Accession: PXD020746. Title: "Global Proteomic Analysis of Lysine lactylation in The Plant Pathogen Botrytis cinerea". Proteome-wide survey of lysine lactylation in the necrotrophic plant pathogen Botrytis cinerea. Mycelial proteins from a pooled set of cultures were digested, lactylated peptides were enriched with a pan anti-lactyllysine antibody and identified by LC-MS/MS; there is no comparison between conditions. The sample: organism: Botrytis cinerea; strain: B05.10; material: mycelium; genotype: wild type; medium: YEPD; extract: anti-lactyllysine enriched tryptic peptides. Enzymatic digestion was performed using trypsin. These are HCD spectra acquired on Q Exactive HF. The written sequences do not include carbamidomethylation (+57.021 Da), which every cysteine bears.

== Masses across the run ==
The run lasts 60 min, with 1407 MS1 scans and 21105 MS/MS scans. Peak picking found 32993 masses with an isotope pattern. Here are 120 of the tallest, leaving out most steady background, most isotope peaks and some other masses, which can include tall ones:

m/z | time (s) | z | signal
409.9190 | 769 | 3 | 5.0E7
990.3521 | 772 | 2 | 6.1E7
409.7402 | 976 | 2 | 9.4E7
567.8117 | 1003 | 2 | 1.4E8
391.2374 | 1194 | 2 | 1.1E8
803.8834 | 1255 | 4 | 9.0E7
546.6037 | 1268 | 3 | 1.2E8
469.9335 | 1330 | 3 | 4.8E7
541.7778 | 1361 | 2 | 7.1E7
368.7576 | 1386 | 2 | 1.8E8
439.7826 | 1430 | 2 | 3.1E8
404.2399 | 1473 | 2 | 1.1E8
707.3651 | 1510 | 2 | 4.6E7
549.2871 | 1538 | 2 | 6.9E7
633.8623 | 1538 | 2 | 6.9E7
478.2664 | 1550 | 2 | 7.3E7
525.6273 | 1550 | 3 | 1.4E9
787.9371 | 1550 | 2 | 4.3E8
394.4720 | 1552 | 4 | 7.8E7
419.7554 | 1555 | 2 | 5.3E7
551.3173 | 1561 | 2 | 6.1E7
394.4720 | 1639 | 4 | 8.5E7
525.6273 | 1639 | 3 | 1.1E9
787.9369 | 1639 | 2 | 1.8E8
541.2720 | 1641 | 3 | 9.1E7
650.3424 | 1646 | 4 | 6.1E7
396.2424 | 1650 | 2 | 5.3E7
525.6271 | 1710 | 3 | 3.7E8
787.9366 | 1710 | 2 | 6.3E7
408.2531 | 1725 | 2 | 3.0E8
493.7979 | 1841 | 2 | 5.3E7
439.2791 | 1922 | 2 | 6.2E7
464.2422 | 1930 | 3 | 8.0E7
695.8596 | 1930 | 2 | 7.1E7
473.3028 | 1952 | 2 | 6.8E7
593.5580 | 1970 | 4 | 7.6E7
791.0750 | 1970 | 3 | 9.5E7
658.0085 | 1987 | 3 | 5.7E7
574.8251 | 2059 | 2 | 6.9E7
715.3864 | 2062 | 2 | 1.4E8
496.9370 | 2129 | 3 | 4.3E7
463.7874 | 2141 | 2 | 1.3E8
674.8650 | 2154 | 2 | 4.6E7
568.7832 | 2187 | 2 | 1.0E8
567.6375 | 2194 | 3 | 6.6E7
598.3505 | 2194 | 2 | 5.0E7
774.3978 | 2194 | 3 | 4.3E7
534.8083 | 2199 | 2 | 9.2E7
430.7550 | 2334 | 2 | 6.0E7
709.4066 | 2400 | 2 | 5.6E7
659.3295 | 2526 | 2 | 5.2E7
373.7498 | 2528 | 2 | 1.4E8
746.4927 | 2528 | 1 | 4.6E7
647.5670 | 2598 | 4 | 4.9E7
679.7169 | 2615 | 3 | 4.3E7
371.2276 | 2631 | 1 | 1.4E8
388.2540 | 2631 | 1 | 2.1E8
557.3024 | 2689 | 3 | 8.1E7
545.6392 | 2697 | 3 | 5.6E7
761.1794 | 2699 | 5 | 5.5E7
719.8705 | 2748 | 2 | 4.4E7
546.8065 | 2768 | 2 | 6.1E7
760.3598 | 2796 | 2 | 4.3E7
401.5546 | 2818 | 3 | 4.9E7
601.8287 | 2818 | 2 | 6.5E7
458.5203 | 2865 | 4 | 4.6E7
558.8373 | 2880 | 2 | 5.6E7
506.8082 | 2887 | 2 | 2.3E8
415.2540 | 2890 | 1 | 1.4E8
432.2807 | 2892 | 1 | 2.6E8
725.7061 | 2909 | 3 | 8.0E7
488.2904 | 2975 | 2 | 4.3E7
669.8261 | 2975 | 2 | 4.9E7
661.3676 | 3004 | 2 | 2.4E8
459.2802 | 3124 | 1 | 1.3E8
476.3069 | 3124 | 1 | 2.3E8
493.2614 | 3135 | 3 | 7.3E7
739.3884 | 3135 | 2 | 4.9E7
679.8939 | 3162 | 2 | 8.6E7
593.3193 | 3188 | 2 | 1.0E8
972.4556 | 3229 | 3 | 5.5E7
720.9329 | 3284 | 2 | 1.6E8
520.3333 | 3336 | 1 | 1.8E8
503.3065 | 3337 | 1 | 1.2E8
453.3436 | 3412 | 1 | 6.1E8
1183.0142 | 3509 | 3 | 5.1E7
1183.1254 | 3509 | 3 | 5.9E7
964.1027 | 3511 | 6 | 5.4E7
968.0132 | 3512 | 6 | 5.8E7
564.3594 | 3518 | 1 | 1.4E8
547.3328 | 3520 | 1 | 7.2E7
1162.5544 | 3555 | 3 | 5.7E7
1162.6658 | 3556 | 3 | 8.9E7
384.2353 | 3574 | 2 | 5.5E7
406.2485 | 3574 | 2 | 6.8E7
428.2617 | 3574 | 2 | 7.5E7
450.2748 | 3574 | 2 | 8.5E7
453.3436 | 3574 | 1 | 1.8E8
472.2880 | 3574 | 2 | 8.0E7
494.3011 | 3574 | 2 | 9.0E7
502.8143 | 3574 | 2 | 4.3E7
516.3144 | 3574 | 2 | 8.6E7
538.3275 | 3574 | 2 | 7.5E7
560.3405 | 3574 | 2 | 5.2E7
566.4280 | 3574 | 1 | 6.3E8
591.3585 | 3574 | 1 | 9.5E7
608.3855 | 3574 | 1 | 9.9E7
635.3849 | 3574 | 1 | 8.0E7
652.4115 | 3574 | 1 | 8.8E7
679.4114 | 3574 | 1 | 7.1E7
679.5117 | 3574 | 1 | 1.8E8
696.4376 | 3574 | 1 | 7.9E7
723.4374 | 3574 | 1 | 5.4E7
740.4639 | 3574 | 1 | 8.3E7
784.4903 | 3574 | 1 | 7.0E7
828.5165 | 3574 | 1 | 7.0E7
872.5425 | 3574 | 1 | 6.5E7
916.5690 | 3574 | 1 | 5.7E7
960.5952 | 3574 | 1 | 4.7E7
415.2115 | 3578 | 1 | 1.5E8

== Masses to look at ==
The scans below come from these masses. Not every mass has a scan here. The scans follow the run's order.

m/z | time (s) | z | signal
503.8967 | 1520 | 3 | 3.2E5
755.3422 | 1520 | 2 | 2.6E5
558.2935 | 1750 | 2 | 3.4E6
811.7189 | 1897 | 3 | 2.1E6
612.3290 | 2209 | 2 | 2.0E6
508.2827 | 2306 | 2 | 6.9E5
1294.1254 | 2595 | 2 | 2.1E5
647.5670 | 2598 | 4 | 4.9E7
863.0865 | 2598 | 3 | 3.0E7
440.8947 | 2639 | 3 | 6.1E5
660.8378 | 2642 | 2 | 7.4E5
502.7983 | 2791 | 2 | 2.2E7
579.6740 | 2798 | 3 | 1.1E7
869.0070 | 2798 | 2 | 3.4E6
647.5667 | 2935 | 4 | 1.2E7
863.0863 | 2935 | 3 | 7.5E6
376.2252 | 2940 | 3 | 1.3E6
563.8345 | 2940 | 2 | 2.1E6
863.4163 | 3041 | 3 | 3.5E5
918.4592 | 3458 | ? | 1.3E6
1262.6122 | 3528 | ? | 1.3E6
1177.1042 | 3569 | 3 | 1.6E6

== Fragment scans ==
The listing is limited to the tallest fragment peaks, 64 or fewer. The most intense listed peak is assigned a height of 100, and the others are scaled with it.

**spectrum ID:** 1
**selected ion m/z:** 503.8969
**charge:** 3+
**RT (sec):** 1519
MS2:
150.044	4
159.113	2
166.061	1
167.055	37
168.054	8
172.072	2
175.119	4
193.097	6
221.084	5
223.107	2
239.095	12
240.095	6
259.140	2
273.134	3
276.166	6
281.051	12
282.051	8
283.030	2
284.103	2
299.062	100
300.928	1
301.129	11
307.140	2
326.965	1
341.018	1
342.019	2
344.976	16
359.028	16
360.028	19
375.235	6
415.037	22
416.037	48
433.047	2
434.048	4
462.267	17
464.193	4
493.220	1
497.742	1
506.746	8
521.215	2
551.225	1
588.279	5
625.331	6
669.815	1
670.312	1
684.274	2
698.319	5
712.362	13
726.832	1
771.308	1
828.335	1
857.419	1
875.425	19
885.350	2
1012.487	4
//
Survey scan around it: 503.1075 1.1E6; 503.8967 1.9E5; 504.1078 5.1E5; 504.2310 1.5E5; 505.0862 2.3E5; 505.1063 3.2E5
Potential peptides:
1) GGGYYHYSYSVTR - very high, 99%
Annotation: 175.119 y1, 276.166 y2, 375.235 y3, 462.267 y4, 625.331 y5, 712.362 y6, 875.425 y7, 1012.487 y8, 506.746 y8(2+), 588.279 y9(2+), 669.815 y10(2+), 698.319 y11(2+), 726.832 y12(2+), 172.072 b3, 885.350 b8, 259.140 y2-NH3, 857.419 y7-H2O, 497.742 y8-H2O(2+), 464.193 int(YYH), 521.215 int(GYYH), 551.225 int(YHYS), 670.312 y10(2+) M+1

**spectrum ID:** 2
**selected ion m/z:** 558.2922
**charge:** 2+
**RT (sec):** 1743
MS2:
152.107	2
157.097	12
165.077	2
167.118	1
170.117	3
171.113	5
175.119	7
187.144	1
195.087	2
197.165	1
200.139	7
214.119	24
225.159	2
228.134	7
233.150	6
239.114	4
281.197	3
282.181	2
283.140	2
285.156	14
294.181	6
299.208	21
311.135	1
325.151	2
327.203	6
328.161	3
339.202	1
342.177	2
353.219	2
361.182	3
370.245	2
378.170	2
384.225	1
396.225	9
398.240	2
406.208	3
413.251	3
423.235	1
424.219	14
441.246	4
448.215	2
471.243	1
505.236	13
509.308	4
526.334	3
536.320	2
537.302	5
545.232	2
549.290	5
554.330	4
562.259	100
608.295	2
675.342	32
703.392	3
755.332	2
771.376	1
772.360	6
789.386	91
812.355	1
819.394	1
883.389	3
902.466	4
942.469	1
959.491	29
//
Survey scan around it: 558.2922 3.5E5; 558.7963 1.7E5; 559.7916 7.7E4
Potential peptides:
1) GVGINIGGSGER - very high, 99%
Annotation: 175.119 y1, 361.182 y3, 448.215 y4, 505.236 y5, 562.259 y6, 675.342 y7, 789.386 y8, 902.466 y9, 959.491 y10, 157.097 b2, 214.119 b3, 327.203 b4, 441.246 b5, 554.330 b6, 545.232 y6-NH3, 771.376 y8-H2O, 772.360 y8-NH3, 942.469 y10-NH3, 471.243 y10-H2O(2+), 423.235 b5-H2O, 424.219 b5-NH3, 536.320 b6-H2O, 537.302 b6-NH3, 299.208 a4, 413.251 a5, 526.334 a6, 549.290 p-H2O(2+), 171.113 int(GI), 200.139 int(IN-CO), 228.134 int(IN), 285.156 int(GIN), 342.177 int(NIGG), 384.225 int(VGIN), 398.240 int(GINI)

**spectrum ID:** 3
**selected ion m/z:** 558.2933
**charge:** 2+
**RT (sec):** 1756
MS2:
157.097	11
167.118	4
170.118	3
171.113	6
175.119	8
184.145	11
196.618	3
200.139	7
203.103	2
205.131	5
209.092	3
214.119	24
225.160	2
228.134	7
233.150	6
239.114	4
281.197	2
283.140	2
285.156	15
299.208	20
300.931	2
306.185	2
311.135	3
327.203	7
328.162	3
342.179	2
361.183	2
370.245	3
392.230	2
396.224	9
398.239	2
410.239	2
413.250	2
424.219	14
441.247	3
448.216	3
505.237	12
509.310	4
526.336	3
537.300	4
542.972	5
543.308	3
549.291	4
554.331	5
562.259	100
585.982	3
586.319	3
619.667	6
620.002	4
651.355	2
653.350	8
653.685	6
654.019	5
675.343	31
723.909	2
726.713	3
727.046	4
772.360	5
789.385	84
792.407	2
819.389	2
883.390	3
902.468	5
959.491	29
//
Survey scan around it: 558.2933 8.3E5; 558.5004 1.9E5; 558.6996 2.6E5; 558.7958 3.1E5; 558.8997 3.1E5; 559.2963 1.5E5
The same precursor as scan 2 and at about the same time. The peaks in common include that scan's y3, y4, y5, y6, y7, y8, y9 and y10.
Potential peptides:
1) GVGINIGGSGER - very high, 99%
Annotation: 175.119 y1, 361.183 y3, 448.216 y4, 505.237 y5, 562.259 y6, 675.343 y7, 789.385 y8, 902.468 y9, 959.491 y10, 157.097 b2, 214.119 b3, 327.203 b4, 441.247 b5, 554.331 b6, 772.360 y8-NH3, 424.219 b5-NH3, 537.300 b6-NH3, 299.208 a4, 413.250 a5, 526.336 a6, 549.291 p-H2O(2+), 171.113 int(GI), 200.139 int(IN-CO), 228.134 int(IN), 285.156 int(GIN), 342.179 int(NIGG), 398.239 int(GINI)

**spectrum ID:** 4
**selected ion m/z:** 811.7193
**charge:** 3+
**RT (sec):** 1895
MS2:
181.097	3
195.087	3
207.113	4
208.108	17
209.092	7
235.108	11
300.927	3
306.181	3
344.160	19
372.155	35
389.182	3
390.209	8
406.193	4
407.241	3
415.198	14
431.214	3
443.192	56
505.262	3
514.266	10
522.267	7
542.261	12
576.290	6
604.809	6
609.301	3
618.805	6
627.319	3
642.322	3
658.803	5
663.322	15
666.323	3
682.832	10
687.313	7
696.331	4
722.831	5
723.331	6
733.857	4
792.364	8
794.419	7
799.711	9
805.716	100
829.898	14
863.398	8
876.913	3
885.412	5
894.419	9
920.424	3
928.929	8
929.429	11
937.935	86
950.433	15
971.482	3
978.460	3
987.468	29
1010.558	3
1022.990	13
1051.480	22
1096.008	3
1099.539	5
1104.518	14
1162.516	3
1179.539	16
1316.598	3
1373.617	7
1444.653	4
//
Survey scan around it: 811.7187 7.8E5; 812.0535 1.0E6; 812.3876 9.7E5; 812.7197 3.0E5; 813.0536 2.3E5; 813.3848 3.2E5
Potential peptides:
1) QPYAVSEK(+86.04)AGHQTSAESWGTGR - high, 90%
Annotation: 390.209 y4, 576.290 y5, 663.322 y6, 792.364 y7, 863.398 y8, 950.433 y9, 1051.480 y10, 1179.539 y11, 1316.598 y12, 658.803 y12(2+), 1373.617 y13, 687.313 y13(2+), 1444.653 y14, 722.831 y14(2+), 829.898 y15(2+), 894.419 y16(2+), 937.935 y17(2+), 987.468 y18(2+), 1022.990 y19(2+), 1104.518 y20(2+), 389.182 b3, 929.429 b17(2+), 1162.516 y11-NH3, 885.412 y16-H2O(2+), 928.929 y17-H2O(2+), 978.460 y18-H2O(2+), 1096.008 y20-NH3(2+), 208.108 b2-H2O, 209.092 b2-NH3, 372.155 b3-NH3, 443.192 b4-NH3, 542.261 b5-NH3, 971.482 b8-H2O, 1099.539 b10-H2O, 618.805 b11-H2O(2+), 682.832 b12-H2O(2+), 876.913 b16-H2O(2+), 920.424 b17-H2O(2+), 805.716 p-H2O(3+), 195.087 int(GH), 207.113 int(YA-CO), 235.108 int(YA), 431.214 int(SEK(+86.04)), 723.331 y14(2+) M+1

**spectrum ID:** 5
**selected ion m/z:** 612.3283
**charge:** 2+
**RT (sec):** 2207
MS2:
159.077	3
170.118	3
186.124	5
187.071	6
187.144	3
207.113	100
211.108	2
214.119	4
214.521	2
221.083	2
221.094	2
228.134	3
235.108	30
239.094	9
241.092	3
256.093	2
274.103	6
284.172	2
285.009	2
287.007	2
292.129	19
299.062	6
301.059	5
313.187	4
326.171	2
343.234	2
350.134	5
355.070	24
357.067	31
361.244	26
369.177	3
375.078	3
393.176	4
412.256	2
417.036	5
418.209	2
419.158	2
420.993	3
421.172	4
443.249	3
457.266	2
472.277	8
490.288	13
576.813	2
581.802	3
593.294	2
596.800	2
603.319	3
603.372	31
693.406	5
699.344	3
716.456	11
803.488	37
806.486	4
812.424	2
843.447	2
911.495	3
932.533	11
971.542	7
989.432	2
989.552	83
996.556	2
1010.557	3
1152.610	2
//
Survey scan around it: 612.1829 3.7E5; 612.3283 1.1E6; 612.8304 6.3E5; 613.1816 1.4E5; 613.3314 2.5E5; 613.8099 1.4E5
Potential peptides:
1) AYGESILEK(+86.04)K - moderate, 70%
2) AYGESILEKK(+86.04) - very low, 20%
Annotation, assuming the first: 361.244 y2, 490.288 y3, 603.372 y4, 716.456 y5, 803.488 y6, 932.533 y7, 989.552 y8, 1152.610 y9, 576.813 y9(2+), 235.108 b2, 292.129 b3, 421.172 b4, 343.234 y2-H2O, 472.277 y3-H2O, 971.542 y8-H2O, 207.113 a2, 393.176 a4, 603.319 p-H2O(2+), 159.077 int(GE-CO), 187.071 int(GE), 221.094 int(YG), 256.093 int(GES-H2O), 274.103 int(GES), 350.134 int(YGE), 443.249 int(ESIL), 457.266 int(LEK(+86.04))

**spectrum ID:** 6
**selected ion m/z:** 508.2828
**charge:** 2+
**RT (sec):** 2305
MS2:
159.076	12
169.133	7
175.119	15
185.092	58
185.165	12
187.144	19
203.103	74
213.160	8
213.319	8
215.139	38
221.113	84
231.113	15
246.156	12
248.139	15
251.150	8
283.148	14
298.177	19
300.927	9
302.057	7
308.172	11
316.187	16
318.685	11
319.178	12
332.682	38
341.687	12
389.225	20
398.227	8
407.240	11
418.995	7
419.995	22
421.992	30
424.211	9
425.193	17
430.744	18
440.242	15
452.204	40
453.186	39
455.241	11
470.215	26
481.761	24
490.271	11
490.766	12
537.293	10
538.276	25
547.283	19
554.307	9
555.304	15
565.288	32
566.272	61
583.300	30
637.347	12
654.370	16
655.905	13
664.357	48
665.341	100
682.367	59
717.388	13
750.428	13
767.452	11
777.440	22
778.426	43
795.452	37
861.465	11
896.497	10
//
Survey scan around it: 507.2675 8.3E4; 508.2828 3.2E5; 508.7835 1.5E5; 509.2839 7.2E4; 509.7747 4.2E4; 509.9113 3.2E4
Potential peptides:
1) QFGHIVLTT - very high, 99%
Annotation: 221.113 y2, 470.215 b4, 583.300 b5, 682.367 b6, 341.687 b6(2+), 795.452 b7, 398.227 b7(2+), 896.497 b8, 203.103 y2-H2O, 316.187 y3-H2O, 452.204 b4-H2O, 453.186 b4-NH3, 565.288 b5-H2O, 566.272 b5-NH3, 283.148 b5-H2O(2+), 664.357 b6-H2O, 665.341 b6-NH3, 332.682 b6-H2O(2+), 777.440 b7-H2O, 778.426 b7-NH3, 389.225 b7-H2O(2+), 440.242 b8-NH3(2+), 248.139 a2, 555.304 a5, 654.370 a6, 767.452 a7, 185.165 int(IV-CO), 187.144 int(LT-CO), 213.160 int(IV), 215.139 int(LT), 251.150 int(HI), 308.172 int(GHI), 407.240 int(GHIV), 455.241 int(FGHI)

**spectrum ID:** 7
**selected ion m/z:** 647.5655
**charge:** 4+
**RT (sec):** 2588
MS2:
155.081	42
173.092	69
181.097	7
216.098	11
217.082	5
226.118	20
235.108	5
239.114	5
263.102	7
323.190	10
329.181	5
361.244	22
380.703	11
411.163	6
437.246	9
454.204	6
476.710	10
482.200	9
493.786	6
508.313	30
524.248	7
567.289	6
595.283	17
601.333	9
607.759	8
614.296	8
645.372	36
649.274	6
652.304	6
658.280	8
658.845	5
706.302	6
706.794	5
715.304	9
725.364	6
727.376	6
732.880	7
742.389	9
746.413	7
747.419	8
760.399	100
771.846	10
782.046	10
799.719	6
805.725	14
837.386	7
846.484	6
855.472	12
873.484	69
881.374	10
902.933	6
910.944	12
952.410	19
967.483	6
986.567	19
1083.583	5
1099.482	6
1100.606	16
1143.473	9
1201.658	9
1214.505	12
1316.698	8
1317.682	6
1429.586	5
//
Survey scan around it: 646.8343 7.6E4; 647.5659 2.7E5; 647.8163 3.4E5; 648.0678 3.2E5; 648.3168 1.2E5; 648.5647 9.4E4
Potential peptides:
1) ATAGDTHLGGQDFDTNLLDHFK(+86.04)K - high, 90%
Annotation: 361.244 y2, 508.313 y3, 645.372 y4, 323.190 y4(2+), 760.399 y5, 380.703 y5(2+), 873.484 y6, 437.246 y6(2+), 986.567 y7, 493.786 y7(2+), 1100.606 y8, 1201.658 y9, 601.333 y9(2+), 658.845 y10(2+), 910.944 y15(2+), 967.483 y16(2+), 782.046 y20(3+), 805.725 y21(3+), 173.092 b2, 742.389 y5-H2O, 855.472 y6-H2O, 1083.583 y8-NH3, 155.081 b2-H2O, 226.118 b3-H2O, 216.098 int(TN), 217.082 int(DT), 235.108 int(DF-CO), 239.114 int(TH), 263.102 int(DF), 329.181 int(TNL), 411.163 int(GDTH), 614.296 int(DHFK(+86.04))

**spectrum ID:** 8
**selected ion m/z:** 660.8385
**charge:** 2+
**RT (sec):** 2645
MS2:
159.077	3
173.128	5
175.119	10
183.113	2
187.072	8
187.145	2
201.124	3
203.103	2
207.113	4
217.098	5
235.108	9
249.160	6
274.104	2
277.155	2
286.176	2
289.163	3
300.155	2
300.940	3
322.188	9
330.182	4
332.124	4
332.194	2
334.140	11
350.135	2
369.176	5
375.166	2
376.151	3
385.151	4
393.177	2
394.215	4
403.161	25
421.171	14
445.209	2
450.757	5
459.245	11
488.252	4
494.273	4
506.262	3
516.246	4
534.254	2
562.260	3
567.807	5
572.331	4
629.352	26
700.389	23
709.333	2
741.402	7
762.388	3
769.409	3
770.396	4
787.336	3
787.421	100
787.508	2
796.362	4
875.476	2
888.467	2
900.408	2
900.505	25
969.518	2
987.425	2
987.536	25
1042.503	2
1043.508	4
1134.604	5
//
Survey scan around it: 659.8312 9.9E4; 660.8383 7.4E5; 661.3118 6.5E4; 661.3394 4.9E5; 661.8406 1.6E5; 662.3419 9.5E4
Potential peptides:
1) ADFSISAGLHFR - very high, 99%
Annotation: 175.119 y1, 322.188 y2, 459.245 y3, 572.331 y4, 629.352 y5, 700.389 y6, 787.421 y7, 394.215 y7(2+), 900.505 y8, 450.757 y8(2+), 987.536 y9, 494.273 y9(2+), 1134.604 y10, 567.807 y10(2+), 187.072 b2, 334.140 b3, 421.171 b4, 534.254 b5, 769.409 y7-H2O, 770.396 y7-NH3, 969.518 y9-H2O, 403.161 b4-H2O, 516.246 b5-H2O, 159.077 a2, 393.177 a4, 506.262 a5, 173.128 int(SI-CO), 183.113 int(SI-H2O), 201.124 int(SI), 207.113 int(FS-CO), 217.098 int(FS-H2O), 235.108 int(FS), 332.124 int(DFS-H2O), 350.135 int(DFS)

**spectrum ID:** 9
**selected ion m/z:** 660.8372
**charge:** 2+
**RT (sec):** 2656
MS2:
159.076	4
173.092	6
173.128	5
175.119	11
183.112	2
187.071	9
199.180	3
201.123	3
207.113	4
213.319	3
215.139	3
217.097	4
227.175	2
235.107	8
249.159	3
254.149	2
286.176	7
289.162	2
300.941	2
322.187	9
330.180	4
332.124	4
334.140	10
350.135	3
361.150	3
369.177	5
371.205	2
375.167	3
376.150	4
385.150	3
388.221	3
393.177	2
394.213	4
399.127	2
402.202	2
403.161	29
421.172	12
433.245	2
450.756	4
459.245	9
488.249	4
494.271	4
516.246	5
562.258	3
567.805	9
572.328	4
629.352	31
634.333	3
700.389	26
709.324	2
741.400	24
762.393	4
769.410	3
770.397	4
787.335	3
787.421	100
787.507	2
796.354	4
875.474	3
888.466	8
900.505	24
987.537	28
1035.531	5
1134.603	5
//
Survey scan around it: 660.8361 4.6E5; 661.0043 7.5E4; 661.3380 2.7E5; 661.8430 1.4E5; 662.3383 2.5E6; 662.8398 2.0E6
Same precursor as scan 8 and at about the same time. Shared peaks include scan 8's y7, y7(2+), y8, y8(2+), y9, y9(2+), y10 and y10(2+).
Potential peptides:
1) ADFSISAGLHFR - very high, 99%
Annotation: 175.119 y1, 322.187 y2, 459.245 y3, 572.328 y4, 629.352 y5, 700.389 y6, 787.421 y7, 394.213 y7(2+), 900.505 y8, 450.756 y8(2+), 987.537 y9, 494.271 y9(2+), 1134.603 y10, 567.805 y10(2+), 187.071 b2, 334.140 b3, 421.172 b4, 769.410 y7-H2O, 770.397 y7-NH3, 403.161 b4-H2O, 516.246 b5-H2O, 159.076 a2, 393.177 a4, 173.128 int(SI-CO), 183.112 int(SI-H2O), 201.123 int(SI), 207.113 int(FS-CO), 217.097 int(FS-H2O), 235.107 int(FS), 332.124 int(DFS-H2O), 350.135 int(DFS)

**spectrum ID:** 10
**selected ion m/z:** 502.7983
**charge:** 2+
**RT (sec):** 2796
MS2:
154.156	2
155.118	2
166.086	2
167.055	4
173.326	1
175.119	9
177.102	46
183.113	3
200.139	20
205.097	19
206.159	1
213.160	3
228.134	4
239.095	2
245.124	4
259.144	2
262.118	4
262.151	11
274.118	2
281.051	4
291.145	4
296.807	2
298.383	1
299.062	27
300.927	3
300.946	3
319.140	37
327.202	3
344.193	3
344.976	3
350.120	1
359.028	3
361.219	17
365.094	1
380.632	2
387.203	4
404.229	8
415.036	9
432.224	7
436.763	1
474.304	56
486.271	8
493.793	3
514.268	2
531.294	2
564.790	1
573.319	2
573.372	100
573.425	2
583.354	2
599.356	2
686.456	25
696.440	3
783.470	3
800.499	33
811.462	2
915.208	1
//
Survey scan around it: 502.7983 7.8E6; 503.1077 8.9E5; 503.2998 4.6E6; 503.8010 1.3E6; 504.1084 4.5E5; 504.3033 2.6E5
Potential peptides:
1) GFNIVLVSR - low, 50%
2) GFNLVLVSR - low, 50%
Annotation, assuming the first: 175.119 y1, 262.151 y2, 361.219 y3, 474.304 y4, 573.372 y5, 686.456 y6, 800.499 y7, 205.097 b2, 319.140 b3, 432.224 b4, 531.294 b5, 245.124 y2-NH3, 344.193 y3-NH3, 783.470 y7-NH3, 514.268 b5-NH3, 177.102 a2, 291.145 a3, 404.229 a4, 493.793 p-H2O(2+), 200.139 int(NI-CO), 213.160 int(IV), 228.134 int(NI), 262.118 int(FN), 327.202 int(NIV)

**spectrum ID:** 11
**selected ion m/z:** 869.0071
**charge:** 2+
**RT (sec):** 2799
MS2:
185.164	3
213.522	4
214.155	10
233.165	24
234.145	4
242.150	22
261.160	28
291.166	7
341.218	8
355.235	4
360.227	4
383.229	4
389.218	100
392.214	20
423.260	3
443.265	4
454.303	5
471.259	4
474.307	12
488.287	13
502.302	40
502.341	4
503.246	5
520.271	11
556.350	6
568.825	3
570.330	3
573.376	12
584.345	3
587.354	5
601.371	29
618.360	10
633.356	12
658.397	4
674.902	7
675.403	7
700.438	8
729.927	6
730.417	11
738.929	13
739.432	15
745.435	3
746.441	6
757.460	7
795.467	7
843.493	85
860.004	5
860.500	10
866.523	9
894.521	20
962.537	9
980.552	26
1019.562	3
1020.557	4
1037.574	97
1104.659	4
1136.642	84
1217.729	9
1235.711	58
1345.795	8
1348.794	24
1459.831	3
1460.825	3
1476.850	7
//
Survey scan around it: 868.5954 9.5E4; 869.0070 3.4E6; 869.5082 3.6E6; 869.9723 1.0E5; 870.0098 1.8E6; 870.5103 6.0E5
Potential peptides:
1) FLQIVVGHPLLQTGSK - very high, 99%
Annotation: 234.145 y2, 291.166 y3, 392.214 y4, 520.271 y5, 633.356 y6, 746.441 y7, 843.493 y8, 980.552 y9, 1037.574 y10, 1136.642 y11, 568.825 y11(2+), 1235.711 y12, 618.360 y12(2+), 1348.794 y13, 674.902 y13(2+), 1476.850 y14, 738.929 y14(2+), 795.467 y15(2+), 261.160 b2, 389.218 b3, 502.302 b4, 601.371 b5, 700.438 b6, 757.460 b7, 894.521 b8, 1104.659 b10, 1217.729 b11, 1345.795 b12, 503.246 y5-NH3, 962.537 y9-H2O, 1019.562 y10-H2O, 1459.831 y14-NH3, 729.927 y14-H2O(2+), 730.417 y14-NH3(2+), 584.345 b5-NH3, 233.165 a2, 474.307 a4, 573.376 a5, 866.523 a8, 860.004 p-H2O(2+), 860.500 p-NH3(2+), 214.155 int(LQ-CO), 242.150 int(LQ), 341.218 int(QIV), 355.235 int(LQI), 454.303 int(LQIV), 675.403 y13(2+) M+1, 739.432 y14(2+) M+1, 1460.825 y14-NH3 M+1

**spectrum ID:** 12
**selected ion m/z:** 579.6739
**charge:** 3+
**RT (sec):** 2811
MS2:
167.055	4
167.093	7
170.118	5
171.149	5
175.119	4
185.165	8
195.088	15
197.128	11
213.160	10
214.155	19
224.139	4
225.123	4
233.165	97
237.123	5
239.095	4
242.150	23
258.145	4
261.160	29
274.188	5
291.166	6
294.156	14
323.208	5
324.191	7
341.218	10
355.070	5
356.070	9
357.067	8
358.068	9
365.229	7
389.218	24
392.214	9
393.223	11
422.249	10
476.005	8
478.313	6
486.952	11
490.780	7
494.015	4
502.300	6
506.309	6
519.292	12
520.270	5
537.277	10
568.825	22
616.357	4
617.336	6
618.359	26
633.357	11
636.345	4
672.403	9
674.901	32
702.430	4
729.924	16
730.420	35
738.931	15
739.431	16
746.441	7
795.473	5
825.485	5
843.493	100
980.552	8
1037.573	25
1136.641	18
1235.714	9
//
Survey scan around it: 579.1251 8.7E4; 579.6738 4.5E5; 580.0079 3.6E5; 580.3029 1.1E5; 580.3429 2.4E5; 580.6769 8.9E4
The same neutral mass as scan 11, in a different charge state and at about the same time. Shared peaks include scan 11's y10, y11, y11(2+), y12, y12(2+), y13(2+), y14(2+) and y15(2+).
Potential peptides:
1) FLQIVVGHPLLQTGSK - very high, 99%
Annotation: 291.166 y3, 392.214 y4, 520.270 y5, 633.357 y6, 746.441 y7, 843.493 y8, 422.249 y8(2+), 980.552 y9, 490.780 y9(2+), 1037.573 y10, 519.292 y10(2+), 1136.641 y11, 568.825 y11(2+), 1235.714 y12, 618.359 y12(2+), 674.901 y13(2+), 738.931 y14(2+), 795.473 y15(2+), 261.160 b2, 389.218 b3, 502.300 b4, 825.485 y8-H2O, 729.924 y14-H2O(2+), 730.420 y14-NH3(2+), 233.165 a2, 167.093 int(GH-CO), 185.165 int(IV-CO), 195.088 int(GH), 213.160 int(IV), 214.155 int(LQ-CO), 242.150 int(LQ), 294.156 int(VGH), 341.218 int(QIV), 393.223 int(VVGH), 739.431 y14(2+) M+1

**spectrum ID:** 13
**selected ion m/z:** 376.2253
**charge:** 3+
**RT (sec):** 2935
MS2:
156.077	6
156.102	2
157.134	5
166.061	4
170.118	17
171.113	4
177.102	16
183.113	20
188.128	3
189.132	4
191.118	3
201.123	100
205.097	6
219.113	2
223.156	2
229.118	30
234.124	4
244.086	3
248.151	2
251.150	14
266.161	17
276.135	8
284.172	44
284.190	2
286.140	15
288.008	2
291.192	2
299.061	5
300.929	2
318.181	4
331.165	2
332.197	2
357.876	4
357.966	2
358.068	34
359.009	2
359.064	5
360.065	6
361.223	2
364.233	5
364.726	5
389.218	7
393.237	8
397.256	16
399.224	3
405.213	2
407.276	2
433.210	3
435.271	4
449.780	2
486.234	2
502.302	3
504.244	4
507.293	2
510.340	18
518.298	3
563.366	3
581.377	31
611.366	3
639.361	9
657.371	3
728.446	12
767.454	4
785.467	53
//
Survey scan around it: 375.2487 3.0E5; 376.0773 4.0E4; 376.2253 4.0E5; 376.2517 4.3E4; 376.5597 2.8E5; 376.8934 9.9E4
Potential peptides:
1) LDLGFALIHK - very high, 99%
Annotation: 284.172 y2, 397.256 y3, 510.340 y4, 581.377 y5, 291.192 y5(2+), 728.446 y6, 364.726 y6(2+), 785.467 y7, 393.237 y7(2+), 449.780 y8(2+), 507.293 y9(2+), 229.118 b2, 399.224 b4, 266.161 y2-H2O, 201.123 a2, 171.113 int(LG), 177.102 int(GF-CO), 191.118 int(FA-CO), 205.097 int(GF), 219.113 int(FA), 223.156 int(IH-CO), 251.150 int(IH), 276.135 int(GFA), 286.140 int(DLG), 318.181 int(LGF), 332.197 int(FAL), 364.233 int(LIH), 389.218 int(LGFA), 433.210 int(DLGF), 435.271 int(ALIH)

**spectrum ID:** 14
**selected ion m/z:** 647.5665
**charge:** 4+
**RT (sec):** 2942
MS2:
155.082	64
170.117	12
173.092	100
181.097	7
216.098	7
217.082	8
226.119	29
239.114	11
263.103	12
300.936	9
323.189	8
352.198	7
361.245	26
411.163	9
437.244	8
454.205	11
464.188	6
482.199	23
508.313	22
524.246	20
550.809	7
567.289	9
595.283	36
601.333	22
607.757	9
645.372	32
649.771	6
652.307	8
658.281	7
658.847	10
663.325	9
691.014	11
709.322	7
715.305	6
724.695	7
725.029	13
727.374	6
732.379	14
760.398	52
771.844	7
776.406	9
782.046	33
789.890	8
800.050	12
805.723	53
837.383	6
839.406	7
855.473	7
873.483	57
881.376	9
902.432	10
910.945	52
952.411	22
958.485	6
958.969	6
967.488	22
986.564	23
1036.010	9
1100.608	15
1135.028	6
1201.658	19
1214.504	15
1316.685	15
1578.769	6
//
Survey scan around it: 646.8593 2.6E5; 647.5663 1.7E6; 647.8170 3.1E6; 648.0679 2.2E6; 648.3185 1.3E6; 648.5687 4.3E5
Same precursor as scan 7, but 6 min later. The peaks in common include scan 7's y8, y9, y9(2+), y10(2+), y15(2+), y16(2+), y20(3+) and y21(3+).
Potential peptides:
1) ATAGDTHLGGQDFDTNLLDHFK(+86.04)K - high, 90%
Annotation: 361.245 y2, 508.313 y3, 645.372 y4, 323.189 y4(2+), 760.398 y5, 873.483 y6, 437.244 y6(2+), 986.564 y7, 1100.608 y8, 550.809 y8(2+), 1201.658 y9, 601.333 y9(2+), 1316.685 y10, 658.847 y10(2+), 732.379 y11(2+), 1578.769 y12, 789.890 y12(2+), 910.945 y15(2+), 967.488 y16(2+), 1036.010 y17(2+), 691.014 y17(3+), 724.695 y18(3+), 782.046 y20(3+), 805.723 y21(3+), 839.406 y22(3+), 173.092 b2, 855.473 y6-H2O, 902.432 y15-NH3(2+), 958.485 y16-H2O(2+), 958.969 y16-NH3(2+), 155.082 b2-H2O, 226.119 b3-H2O, 216.098 int(TN), 217.082 int(DT), 239.114 int(TH), 263.103 int(DF), 352.198 int(THL), 411.163 int(GDTH), 725.029 y18(3+) M+1

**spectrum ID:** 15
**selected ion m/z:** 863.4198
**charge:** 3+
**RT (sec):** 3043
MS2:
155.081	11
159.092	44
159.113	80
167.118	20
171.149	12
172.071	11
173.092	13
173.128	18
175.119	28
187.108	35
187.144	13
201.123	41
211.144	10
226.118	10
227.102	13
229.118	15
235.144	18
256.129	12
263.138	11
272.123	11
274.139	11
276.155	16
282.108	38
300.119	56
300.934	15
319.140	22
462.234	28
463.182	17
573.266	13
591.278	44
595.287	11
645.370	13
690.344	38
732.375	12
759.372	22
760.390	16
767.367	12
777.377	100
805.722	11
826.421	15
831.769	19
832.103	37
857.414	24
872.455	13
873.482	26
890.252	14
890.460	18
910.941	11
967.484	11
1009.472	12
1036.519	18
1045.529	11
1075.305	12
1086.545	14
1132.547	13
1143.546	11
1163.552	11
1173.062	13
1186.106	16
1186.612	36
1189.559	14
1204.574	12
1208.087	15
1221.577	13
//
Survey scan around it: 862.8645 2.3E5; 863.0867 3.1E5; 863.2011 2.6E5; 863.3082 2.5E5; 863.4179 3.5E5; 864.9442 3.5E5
Potential peptides:
1) ATAGDTHLGGQDFDTNLLDHFK(+86.04)K selected as M+1 - very low, 35%
2) ATAGDTHLGGQDFDTNLLDHFKK(+86.04) selected as M+1 - very low, 5%
Annotation, assuming the first: 645.370 y4, 760.390 y5, 873.482 y6, 732.375 y11(2+), 910.941 y15(2+), 967.484 y16(2+), 1086.545 y18(2+), 1208.087 y21(2+), 805.722 y21(3+), 173.092 b2, 767.367 b8, 1009.472 b11, 1163.552 y20-H2O(2+), 155.081 b2-H2O, 226.118 b3-H2O, 857.414 p-NH3(3+)

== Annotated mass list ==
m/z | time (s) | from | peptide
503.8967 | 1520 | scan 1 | GGGYYHYSYSVTR
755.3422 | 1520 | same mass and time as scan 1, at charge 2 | GGGYYHYSYSVTR
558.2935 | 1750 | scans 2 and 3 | GVGINIGGSGER
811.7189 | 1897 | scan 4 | QPYAVSEK(+86.04)AGHQTSAESWGTGR
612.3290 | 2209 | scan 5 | AYGESILEK(+86.04)K (site uncertain)
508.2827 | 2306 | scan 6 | QFGHIVLTT
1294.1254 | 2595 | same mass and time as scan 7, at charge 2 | ATAGDTHLGGQDFDTNLLDHFK(+86.04)K
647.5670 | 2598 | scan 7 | ATAGDTHLGGQDFDTNLLDHFK(+86.04)K
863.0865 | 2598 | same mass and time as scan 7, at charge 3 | ATAGDTHLGGQDFDTNLLDHFK(+86.04)K
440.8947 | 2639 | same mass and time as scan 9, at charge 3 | ADFSISAGLHFR
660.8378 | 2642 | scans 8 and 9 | ADFSISAGLHFR
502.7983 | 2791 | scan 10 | GFNIVLVSR (I or L uncertain)
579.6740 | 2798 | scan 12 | FLQIVVGHPLLQTGSK
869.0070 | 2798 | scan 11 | FLQIVVGHPLLQTGSK
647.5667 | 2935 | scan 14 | ATAGDTHLGGQDFDTNLLDHFK(+86.04)K
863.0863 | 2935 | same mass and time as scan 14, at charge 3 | ATAGDTHLGGQDFDTNLLDHFK(+86.04)K
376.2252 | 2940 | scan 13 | LDLGFALIHK
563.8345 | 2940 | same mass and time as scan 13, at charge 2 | LDLGFALIHK
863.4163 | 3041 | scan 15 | ATAGDTHLGGQDFDTNLLDHFK(+86.04)K selected as M+1 (only a guess)
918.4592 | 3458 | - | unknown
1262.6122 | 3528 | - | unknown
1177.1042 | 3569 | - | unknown